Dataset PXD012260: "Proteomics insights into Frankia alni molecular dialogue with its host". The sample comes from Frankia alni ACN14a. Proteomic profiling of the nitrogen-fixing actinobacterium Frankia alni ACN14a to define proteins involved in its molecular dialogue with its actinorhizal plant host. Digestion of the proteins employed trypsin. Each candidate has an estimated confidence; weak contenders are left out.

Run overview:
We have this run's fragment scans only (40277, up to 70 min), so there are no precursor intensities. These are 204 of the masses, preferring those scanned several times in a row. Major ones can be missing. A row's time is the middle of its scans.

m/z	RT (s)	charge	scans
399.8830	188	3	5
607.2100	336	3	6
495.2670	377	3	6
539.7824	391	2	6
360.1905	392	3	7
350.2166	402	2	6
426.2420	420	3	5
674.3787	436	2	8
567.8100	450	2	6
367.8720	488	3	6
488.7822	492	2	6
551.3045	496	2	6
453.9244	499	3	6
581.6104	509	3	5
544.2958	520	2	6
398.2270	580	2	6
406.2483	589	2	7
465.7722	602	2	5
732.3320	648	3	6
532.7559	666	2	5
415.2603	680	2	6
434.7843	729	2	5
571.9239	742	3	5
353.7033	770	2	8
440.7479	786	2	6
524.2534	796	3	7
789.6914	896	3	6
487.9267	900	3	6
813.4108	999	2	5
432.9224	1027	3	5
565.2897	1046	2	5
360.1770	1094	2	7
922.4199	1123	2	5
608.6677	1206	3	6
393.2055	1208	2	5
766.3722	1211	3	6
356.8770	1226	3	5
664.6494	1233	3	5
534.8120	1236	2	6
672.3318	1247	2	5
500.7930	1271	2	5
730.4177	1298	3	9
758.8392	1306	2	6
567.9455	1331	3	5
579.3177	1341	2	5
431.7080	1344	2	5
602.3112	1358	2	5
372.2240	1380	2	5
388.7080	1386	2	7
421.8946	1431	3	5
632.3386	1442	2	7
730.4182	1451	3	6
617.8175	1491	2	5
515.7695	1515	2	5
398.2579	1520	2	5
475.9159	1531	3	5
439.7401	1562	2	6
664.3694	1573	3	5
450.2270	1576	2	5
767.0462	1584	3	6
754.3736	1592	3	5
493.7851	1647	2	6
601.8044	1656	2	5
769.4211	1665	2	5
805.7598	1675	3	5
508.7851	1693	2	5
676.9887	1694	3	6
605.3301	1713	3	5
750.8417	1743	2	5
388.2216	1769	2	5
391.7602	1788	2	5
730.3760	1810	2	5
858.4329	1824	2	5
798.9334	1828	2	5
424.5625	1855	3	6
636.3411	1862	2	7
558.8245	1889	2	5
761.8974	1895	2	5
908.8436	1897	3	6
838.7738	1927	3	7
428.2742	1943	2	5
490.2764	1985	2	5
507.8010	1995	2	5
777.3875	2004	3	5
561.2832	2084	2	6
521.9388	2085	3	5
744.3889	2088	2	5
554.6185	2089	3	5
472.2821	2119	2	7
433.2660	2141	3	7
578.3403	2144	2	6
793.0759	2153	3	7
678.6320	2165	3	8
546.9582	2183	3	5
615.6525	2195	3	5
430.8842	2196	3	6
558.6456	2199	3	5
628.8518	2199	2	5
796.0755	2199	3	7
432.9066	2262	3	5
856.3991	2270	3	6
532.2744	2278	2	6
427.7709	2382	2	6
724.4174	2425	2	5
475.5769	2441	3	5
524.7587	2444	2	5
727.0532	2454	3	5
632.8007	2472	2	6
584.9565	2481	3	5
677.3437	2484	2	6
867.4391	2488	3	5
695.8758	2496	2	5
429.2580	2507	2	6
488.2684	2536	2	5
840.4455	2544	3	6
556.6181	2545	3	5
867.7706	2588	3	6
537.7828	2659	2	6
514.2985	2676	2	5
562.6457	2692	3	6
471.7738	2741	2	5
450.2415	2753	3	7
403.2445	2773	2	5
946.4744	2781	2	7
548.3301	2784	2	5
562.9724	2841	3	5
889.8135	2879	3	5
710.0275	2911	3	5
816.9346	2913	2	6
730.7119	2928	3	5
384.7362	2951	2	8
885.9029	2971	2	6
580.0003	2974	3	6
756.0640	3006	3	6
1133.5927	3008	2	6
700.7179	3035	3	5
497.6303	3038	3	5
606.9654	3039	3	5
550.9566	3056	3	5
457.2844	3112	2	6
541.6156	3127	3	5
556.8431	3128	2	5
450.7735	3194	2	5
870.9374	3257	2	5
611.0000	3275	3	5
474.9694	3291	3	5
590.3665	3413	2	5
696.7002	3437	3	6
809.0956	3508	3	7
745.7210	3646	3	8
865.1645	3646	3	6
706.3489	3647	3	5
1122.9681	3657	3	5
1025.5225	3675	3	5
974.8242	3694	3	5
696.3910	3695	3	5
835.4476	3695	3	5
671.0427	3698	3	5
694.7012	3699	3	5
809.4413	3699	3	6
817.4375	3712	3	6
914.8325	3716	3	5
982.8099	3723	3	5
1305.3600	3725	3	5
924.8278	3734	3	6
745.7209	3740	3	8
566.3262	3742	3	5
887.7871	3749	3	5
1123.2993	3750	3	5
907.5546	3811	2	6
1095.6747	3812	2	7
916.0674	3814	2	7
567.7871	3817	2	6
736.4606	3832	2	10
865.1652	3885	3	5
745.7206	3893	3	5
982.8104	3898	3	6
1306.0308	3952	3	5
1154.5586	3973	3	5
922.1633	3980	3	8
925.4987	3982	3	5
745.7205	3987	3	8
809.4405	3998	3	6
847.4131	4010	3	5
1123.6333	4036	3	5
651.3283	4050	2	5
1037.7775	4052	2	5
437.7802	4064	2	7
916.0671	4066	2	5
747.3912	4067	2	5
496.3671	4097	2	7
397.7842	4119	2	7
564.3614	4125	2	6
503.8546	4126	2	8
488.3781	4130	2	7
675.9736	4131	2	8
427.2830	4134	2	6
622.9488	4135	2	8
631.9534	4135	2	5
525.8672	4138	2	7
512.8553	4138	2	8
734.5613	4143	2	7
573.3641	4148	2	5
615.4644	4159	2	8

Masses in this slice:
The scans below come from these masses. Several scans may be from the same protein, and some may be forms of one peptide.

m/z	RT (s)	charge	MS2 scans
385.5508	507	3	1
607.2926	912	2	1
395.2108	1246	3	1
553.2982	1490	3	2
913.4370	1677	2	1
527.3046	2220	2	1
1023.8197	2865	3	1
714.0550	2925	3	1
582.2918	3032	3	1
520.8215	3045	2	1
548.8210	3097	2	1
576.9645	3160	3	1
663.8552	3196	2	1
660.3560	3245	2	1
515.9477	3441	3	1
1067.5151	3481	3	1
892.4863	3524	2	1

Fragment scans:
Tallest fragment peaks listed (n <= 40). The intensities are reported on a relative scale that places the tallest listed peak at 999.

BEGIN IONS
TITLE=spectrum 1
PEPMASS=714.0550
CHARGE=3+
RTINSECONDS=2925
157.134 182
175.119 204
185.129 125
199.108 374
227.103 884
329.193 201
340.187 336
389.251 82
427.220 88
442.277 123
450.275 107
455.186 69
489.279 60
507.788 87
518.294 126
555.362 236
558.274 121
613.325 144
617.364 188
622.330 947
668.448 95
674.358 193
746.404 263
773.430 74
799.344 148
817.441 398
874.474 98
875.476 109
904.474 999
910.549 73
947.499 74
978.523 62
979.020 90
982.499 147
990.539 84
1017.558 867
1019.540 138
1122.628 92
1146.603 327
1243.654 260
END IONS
Assignment: ALAADRTFTAPDGGQILLPGR
ID confidence: 90%
Peak annotations: 157.134 [a2], 175.119 [y1], 185.129 [b2], 329.193 [y3], 442.277 [y4], 555.362 [y5], 668.448 [y6], 910.549 [y9], 947.499 [b9], 978.523 [y19(2+)], 979.020 [y19(2+) isotope], 1122.628 [y11]

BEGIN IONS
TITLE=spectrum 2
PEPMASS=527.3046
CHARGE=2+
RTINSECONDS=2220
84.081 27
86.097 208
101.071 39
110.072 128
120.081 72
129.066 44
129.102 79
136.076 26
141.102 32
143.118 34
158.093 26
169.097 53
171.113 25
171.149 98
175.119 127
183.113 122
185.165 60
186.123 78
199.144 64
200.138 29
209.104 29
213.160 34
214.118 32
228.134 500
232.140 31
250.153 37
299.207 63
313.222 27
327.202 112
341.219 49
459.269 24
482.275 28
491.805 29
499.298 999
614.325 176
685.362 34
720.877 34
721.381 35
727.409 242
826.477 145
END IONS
Assignment: GAVVLDPAVGR
ID confidence: 99%
Peak annotations: 86.097 [imm. L/I], 101.071 [a2], 129.066 [b2], 141.102 [internal PA-28], 143.118 [internal AV-28], 158.093 [y1-17], 169.097 [internal PA], 171.113 [internal AV], 171.149 [internal VV-28], 175.119 [y1], 185.165 [internal VL-28], 199.144 [internal VV], 200.138 [a3], 213.160 [internal VL], 228.134 [b3], 232.140 [y2], 250.153 [y5(2+)], 299.207 [a4], 327.202 [b4], 482.275 [y5-17], 499.298 [y5], 614.325 [y6], 727.409 [y7], 826.477 [y8]

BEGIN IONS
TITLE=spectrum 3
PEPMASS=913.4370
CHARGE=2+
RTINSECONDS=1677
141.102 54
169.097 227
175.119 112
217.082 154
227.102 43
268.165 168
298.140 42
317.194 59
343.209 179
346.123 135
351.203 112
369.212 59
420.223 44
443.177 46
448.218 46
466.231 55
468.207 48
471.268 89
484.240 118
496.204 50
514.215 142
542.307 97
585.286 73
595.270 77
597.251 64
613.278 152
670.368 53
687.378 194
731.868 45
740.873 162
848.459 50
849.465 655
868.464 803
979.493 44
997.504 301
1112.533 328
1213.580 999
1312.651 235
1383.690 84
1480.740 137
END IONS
Assignment: TDEPAVTDEPTGAAGAPAR
ID confidence: 90%
Peak annotations: 141.102 [internal PA-28], 169.097 [internal PA], 175.119 [y1], 217.082 [b2], 227.102 [internal EP], 268.165 [internal PAV], 298.140 [internal EPA], 343.209 [y3], 346.123 [b3], 369.212 [internal PAVT], 443.177 [b4], 471.268 [y5], 484.240 [internal PAVTD], 496.204 [b5-18], 514.215 [b5], 542.307 [y6], 585.286 [a6], 595.270 [b6-18], 613.278 [b6], 670.368 [y8], 731.868 [y16-18(2+)], 740.873 [y16(2+)], 868.464 [y10], 979.493 [y11-18], 997.504 [y11], 1112.533 [y12], 1213.580 [y13], 1312.651 [y14], 1383.690 [y15], 1480.740 [y16]

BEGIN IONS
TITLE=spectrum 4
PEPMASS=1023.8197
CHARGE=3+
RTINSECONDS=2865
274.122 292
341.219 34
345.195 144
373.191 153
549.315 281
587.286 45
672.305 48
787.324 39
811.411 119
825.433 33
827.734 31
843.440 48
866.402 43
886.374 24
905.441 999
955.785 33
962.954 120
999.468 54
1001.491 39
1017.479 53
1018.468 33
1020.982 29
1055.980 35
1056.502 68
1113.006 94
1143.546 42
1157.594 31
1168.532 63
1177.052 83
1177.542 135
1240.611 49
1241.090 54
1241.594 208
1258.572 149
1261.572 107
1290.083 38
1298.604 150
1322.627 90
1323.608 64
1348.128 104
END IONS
Assignment: MAAVVDKQNADDPAYRPMAPDFDGVAFR picked at isotope +2
ID confidence: 90%
Peak annotations: 274.122 [b3], 341.219 [internal AAVV], 345.195 [a4], 373.191 [b4], 549.315 [y5], 587.286 [b6], 811.411 [y7], 825.433 [b8-18], 843.440 [b8], 905.441 [y16(2+)], 962.954 [y17(2+)], 1017.479 [p-17(3+)], 1055.980 [y19(2+)], 1113.006 [y20(2+)], 1143.546 [b11], 1168.532 [y21-17(2+)], 1241.090 [y22(2+)], 1241.594 [y22(2+) isotope], 1258.572 [b12], 1290.083 [y23-17(2+)], 1298.604 [y23(2+)], 1322.627 [y12], 1348.128 [y24(2+)]

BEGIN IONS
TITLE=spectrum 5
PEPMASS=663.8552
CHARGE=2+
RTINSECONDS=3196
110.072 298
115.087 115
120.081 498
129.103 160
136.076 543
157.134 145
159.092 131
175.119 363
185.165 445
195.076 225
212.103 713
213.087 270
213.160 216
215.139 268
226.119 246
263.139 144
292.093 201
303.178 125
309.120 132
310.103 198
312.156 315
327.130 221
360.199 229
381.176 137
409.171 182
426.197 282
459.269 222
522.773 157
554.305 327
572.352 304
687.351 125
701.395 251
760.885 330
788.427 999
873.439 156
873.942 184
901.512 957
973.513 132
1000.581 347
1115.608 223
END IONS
Assignment: NPDVLSELVANR
ID confidence: 99%
Peak annotations: 175.119 [y1], 185.165 [internal VL-28], 195.076 [b2-17], 212.103 [b2], 213.087 [internal PD], 213.160 [internal VL], 309.120 [b3-18], 310.103 [b3-17], 312.156 [internal PDV], 327.130 [b3], 360.199 [y3], 409.171 [b4-17], 426.197 [b4], 459.269 [y4], 572.352 [y5], 701.395 [y6], 788.427 [y7], 901.512 [y8], 1000.581 [y9], 1115.608 [y10]

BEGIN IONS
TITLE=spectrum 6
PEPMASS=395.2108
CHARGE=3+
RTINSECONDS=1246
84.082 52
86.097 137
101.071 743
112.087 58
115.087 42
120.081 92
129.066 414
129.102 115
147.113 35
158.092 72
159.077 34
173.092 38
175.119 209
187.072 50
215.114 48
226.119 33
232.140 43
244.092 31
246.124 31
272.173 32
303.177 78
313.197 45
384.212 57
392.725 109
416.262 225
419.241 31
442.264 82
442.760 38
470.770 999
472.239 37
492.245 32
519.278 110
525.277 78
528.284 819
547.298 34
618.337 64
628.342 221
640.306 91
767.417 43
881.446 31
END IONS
Assignment: GADGVRPDLAGR
ID confidence: 99%
Peak annotations: 86.097 [imm. L/I], 101.071 [a2], 112.087 [imm. R-17], 129.066 [b2], 158.092 [y1-17], 159.077 [internal AD-28], 175.119 [y1], 187.072 [internal AD], 215.114 [y2-17], 232.140 [y2], 244.092 [b3], 303.177 [y3], 313.197 [internal GVR], 384.212 [y7-17(2+)], 392.725 [y7(2+)], 416.262 [y4], 442.264 [y8(2+)], 470.770 [y9(2+)], 519.278 [y10-18(2+)], 528.284 [y10(2+)], 628.342 [y6], 767.417 [y7-17], 881.446 [b9]

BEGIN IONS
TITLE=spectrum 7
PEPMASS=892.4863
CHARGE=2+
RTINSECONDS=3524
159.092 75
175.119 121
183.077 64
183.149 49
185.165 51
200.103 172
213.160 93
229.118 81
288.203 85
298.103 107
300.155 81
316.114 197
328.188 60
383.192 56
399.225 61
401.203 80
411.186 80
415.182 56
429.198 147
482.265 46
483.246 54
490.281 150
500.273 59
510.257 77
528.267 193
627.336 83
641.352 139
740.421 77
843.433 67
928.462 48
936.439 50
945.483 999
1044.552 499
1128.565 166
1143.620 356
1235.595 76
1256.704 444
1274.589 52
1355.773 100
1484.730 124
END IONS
Assignment: EADLVLVVPATADLMAR
ID confidence: 99%
Peak annotations: 175.119 [y1], 183.077 [b2-18], 185.165 [internal LV-28], 213.160 [internal LV], 229.118 [internal DL], 298.103 [b3-18], 300.155 [internal ADL], 316.114 [b3], 328.188 [internal DLV], 399.225 [internal ADLV], 401.203 [a4], 411.186 [b4-18], 429.198 [b4], 490.281 [y4], 500.273 [a5], 510.257 [b5-18], 528.267 [b5], 641.352 [b6], 740.421 [b7], 928.462 [y9-17], 945.483 [y9], 1044.552 [y10], 1143.620 [y11], 1256.704 [y12], 1355.773 [y13]

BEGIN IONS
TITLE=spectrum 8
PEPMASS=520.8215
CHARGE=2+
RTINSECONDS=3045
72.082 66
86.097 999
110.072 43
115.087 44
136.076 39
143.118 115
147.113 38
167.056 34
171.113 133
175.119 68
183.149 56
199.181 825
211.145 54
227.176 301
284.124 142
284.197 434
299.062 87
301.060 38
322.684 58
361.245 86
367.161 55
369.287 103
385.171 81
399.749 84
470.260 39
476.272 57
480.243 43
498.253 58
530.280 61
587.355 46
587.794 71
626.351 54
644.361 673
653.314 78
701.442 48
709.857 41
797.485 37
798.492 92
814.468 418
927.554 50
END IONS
Assignment: LLGLPADTLK
ID confidence: 99%
Peak annotations: 86.097 [imm. L/I], 143.118 [internal LG-28], 147.113 [y1], 171.113 [internal LG], 183.149 [internal LP-28], 199.181 [a2], 211.145 [internal LP], 227.176 [b2], 284.124 [internal PAD], 284.197 [b3], 322.684 [y6(2+)], 361.245 [y3], 385.171 [internal PADT], 476.272 [y4], 498.253 [internal PADTL], 530.280 [y5-17], 626.351 [y6-18], 644.361 [y6], 814.468 [y8], 927.554 [y9]

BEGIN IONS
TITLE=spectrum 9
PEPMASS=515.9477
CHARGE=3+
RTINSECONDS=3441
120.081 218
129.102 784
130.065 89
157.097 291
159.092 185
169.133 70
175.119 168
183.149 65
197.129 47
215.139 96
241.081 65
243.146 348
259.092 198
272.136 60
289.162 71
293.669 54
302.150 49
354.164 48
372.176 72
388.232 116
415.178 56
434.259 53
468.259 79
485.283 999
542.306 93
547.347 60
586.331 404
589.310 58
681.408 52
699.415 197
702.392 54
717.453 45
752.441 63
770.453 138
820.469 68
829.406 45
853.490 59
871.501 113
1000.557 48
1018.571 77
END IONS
Assignment: GVEEIFTALTPVNR
ID confidence: 99%
Peak annotations: 120.081 [imm. F], 129.102 [a2], 157.097 [b2], 169.133 [internal PV-28], 175.119 [y1], 197.129 [internal PV], 215.139 [internal LT], 241.081 [internal EE-18], 243.146 [y4(2+)], 259.092 [internal EE], 272.136 [y2-17], 289.162 [y2], 293.669 [y5(2+)], 354.164 [internal EEI-18], 372.176 [internal EEI], 388.232 [y3], 415.178 [b4], 468.259 [y4-17], 485.283 [y4], 586.331 [y5], 681.408 [y6-18], 699.415 [y6], 752.441 [y7-18], 770.453 [y7], 829.406 [b8-18], 853.490 [y8-18], 871.501 [y8], 1000.557 [y9-18], 1018.571 [y9]

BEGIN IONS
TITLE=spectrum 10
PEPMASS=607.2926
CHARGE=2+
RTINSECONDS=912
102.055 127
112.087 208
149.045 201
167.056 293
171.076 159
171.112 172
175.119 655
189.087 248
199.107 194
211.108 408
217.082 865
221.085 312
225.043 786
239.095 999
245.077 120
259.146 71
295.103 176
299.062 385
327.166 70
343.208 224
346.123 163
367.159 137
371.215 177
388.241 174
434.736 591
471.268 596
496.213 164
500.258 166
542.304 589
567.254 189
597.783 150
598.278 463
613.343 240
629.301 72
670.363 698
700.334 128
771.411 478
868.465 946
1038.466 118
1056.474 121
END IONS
Compared with scan 3, this peptide measures about 612.29 Da lighter. Shared peaks include that scan's b2, b3, y1, y3, y5, y6, y8 and y10. Moved by the same mass, divided by the ion's charge: scan 3's y15 to 771.411 (y9 here), y16(2+) to 434.736 (y10(2+) here).
Assignment: TDEPTGAAGAPAR
ID confidence: 99%
Peak annotations: 102.055 [imm. E], 112.087 [imm. R-17], 171.112 [internal PT-28], 175.119 [y1], 189.087 [a2], 199.107 [internal PT], 217.082 [b2], 245.077 [internal DE], 327.166 [internal PTGA], 343.208 [y3], 346.123 [b3], 434.736 [y10(2+)], 471.268 [y5], 542.304 [y6], 613.343 [y7], 670.363 [y8], 771.411 [y9], 868.465 [y10]

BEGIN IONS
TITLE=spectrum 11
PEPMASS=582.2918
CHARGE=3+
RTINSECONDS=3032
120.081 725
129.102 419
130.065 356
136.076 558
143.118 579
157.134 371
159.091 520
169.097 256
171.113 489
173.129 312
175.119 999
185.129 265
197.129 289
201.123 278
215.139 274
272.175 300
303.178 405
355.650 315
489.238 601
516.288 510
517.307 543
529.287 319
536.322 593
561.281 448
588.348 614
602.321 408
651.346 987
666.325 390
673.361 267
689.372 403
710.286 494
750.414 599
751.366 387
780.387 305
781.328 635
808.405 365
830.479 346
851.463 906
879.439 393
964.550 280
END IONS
Assignment: M[+15.9949]HGPAEAALTVDLFTR
ID confidence: 90%
Peak annotations: 120.081 [imm. F], 175.119 [y1], 355.650 [b7(2+)], 536.322 [y4], 651.346 [y5], 710.286 [b7], 750.414 [y6], 781.328 [b8], 851.463 [y7], 964.550 [y8]

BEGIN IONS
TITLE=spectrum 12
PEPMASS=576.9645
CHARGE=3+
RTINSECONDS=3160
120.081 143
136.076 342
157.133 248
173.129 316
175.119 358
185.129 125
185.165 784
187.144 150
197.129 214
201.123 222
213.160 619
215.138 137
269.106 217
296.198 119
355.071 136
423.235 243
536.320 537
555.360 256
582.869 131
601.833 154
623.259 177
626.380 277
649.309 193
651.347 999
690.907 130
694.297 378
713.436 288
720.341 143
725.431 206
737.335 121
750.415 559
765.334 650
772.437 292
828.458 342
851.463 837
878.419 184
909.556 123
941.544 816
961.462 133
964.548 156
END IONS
Against scan 11, this peptide measures about 15.98 Da lighter. The peaks in common include scan 11's y1, y4, y5, y6, y7 and y8. Moved by the same mass: scan 11's b7 to 694.297, b8 to 765.334.
Assignment: MHGPAEAALTVDLFTR
ID confidence: 99%
Peak annotations: 120.081 [imm. F], 157.133 [internal AL-28], 173.129 [internal TV-28], 175.119 [y1], 185.129 [internal AL], 187.144 [internal LT-28], 197.129 [internal LT-18], 201.123 [internal TV], 215.138 [internal LT], 269.106 [b2], 423.235 [y3], 536.320 [y4], 623.259 [b6], 651.347 [y5], 694.297 [b7], 737.335 [a8], 750.415 [y6], 765.334 [b8], 851.463 [y7], 878.419 [b9], 961.462 [b10-18], 964.548 [y8]

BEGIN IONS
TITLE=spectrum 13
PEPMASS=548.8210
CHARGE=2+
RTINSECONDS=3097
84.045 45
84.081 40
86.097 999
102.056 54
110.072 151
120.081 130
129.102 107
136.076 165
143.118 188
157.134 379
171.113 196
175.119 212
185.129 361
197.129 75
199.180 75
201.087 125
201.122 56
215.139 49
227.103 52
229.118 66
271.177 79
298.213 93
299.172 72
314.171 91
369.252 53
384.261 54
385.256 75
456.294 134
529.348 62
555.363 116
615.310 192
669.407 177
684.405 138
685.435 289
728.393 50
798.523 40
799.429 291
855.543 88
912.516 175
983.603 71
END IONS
Assignment: ALLDEVAPLR
ID confidence: 99%
Peak annotations: 84.045 [imm. E-18], 86.097 [imm. L/I], 102.056 [imm. E], 143.118 [internal VA-28], 157.134 [a2], 171.113 [internal VA], 175.119 [y1], 185.129 [b2], 201.122 [internal LD-28], 229.118 [internal LD], 271.177 [y2-17], 298.213 [b3], 385.256 [y3], 456.294 [y4], 555.363 [y5], 684.405 [y6], 799.429 [y7], 912.516 [y8]

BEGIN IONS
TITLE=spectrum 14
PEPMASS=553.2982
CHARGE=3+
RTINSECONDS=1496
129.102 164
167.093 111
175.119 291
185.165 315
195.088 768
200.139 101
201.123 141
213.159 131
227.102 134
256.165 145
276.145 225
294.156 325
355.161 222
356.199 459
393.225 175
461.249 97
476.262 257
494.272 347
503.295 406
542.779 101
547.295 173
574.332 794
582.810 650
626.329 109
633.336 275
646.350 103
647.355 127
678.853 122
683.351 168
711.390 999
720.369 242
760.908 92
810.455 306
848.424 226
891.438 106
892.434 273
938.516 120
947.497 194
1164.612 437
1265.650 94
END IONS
Assignment: HGVVTPEQVHASLQR
ID confidence: 99%
Peak annotations: 167.093 [a2], 175.119 [y1], 195.088 [b2], 201.123 [internal VT], 227.102 [internal PE], 256.165 [internal GVV], 276.145 [b3-18], 294.156 [b3], 355.161 [internal PEQ], 356.199 [y6(2+)], 393.225 [b4], 461.249 [y8-17(2+)], 476.262 [b5-18], 494.272 [b5], 503.295 [y4], 542.779 [b10(2+)], 547.295 [p-18(3+)], 574.332 [y5], 582.810 [y10(2+)], 633.336 [y11(2+)], 711.390 [y6], 720.369 [b7], 760.908 [y14(2+)], 810.455 [y7], 848.424 [b8], 938.516 [y8], 947.497 [b9], 1164.612 [y10], 1265.650 [y11]

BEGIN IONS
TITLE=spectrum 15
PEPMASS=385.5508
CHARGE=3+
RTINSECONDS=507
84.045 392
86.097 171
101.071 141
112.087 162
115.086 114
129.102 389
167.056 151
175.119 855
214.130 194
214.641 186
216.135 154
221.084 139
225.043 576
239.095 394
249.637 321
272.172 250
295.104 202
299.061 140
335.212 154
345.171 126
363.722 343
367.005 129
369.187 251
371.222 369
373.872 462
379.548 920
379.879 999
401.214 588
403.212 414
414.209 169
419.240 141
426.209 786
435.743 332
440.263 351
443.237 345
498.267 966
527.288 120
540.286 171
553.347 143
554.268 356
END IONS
Assignment: QRELAERPR
ID confidence: 99%
Peak annotations: 84.045 [imm. E-18], 86.097 [imm. L/I], 101.071 [a1], 112.087 [imm. R-17], 175.119 [y1], 214.641 [y3(2+)], 272.172 [y2], 371.222 [y6(2+)], 379.548 [p-18(3+)], 379.879 [p-17(3+)], 414.209 [b3], 435.743 [y7(2+)], 527.288 [b4], 540.286 [y4-17]

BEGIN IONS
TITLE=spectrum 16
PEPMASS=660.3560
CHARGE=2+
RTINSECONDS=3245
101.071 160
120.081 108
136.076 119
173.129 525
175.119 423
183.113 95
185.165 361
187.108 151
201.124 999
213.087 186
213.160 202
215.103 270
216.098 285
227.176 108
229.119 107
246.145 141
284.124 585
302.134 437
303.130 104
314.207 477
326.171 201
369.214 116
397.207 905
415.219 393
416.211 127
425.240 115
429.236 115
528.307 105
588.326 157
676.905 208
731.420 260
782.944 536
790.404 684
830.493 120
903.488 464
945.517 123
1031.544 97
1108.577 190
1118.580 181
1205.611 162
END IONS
Assignment: ISSQLMANWLR picked at isotope +1
ID confidence: 99%
Peak annotations: 101.071 [imm. Q], 173.129 [a2], 175.119 [y1], 183.113 [b2-18], 201.124 [b2], 303.130 [internal SSQ], 416.211 [b4], 588.326 [y4], 790.404 [y6], 903.488 [y7], 1031.544 [y8], 1118.580 [y9], 1205.611 [y10]

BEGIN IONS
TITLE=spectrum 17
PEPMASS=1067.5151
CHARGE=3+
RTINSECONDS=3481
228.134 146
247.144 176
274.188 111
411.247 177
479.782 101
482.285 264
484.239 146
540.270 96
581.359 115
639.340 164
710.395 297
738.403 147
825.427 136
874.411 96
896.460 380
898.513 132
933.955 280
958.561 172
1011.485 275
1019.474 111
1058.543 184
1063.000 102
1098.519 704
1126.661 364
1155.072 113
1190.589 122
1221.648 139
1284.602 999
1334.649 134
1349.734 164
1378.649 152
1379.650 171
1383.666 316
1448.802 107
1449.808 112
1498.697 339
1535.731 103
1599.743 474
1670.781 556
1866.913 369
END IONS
Assignment: FVGETTWAALSGNPVATDVWSDADEVAHVR
ID confidence: 99%
Peak annotations: 247.144 [b2], 274.188 [y2], 411.247 [y3], 482.285 [y4], 484.239 [internal PVATD], 581.359 [y5], 710.395 [y6], 825.427 [y7], 874.411 [b8-18], 896.460 [y8], 933.955 [y17(2+)], 1011.485 [y9], 1019.474 [y19(2+)], 1058.543 [b10-18], 1063.000 [y20(2+)], 1098.519 [y10], 1155.072 [y22(2+)], 1190.589 [y23(2+)], 1284.602 [y11], 1334.649 [b13], 1383.666 [y12], 1498.697 [y13], 1599.743 [y14], 1670.781 [y15], 1866.913 [y17]
Probable co-eluting peptide: QVIDTQVQEQLIVELYSK (2+), giving 228.134 [b2], 639.340 [y5], 738.403 [y6], 1349.734 [y11], 1448.802 [y12]

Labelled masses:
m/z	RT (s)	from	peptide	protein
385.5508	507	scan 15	QRELAERPR	aceB
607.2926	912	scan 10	TDEPTGAAGAPAR	coaBC
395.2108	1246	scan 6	GADGVRPDLAGR	coaBC
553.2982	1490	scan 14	HGVVTPEQVHASLQR	aceB
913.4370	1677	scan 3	TDEPAVTDEPTGAAGAPAR	coaBC
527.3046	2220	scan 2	GAVVLDPAVGR	coaBC
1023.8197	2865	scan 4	MAAVVDKQNADDPAYRPMAPDFDGVAFR picked at isotope +2	aceB
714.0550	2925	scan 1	ALAADRTFTAPDGGQILLPGR	aceB
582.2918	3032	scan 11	M[+15.9949]HGPAEAALTVDLFTR	aceB
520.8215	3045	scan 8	LLGLPADTLK	aceB
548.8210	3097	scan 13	ALLDEVAPLR	aceB
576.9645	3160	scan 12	MHGPAEAALTVDLFTR	aceB
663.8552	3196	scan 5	NPDVLSELVANR	coaBC
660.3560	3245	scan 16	ISSQLMANWLR picked at isotope +1	aceB
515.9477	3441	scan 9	GVEEIFTALTPVNR	aceB
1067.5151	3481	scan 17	FVGETTWAALSGNPVATDVWSDADEVAHVR	coaBC
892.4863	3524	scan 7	EADLVLVVPATADLMAR	coaBC

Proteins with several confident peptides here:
- Scans 1, 4, 8, 9, 11, 12, 13, 14, 15 and 16: 9 peptides of Malate synthase G (aceB, Q0REJ5). These scans cover residues 38-51, 174-183, 314-334, 398-413, 417-426, 562-570 and 637-690 of its 725 residues.
- Scans 2, 3, 5, 6, 7, 10 and 17: 7 peptides of Coenzyme A biosynthesis bifunctional protein CoaBC (coaBC, Q0RF86). These scans cover residues 2-20, 62-91, 95-111, 159-169, 197-208 and 324-335 of its 441 residues.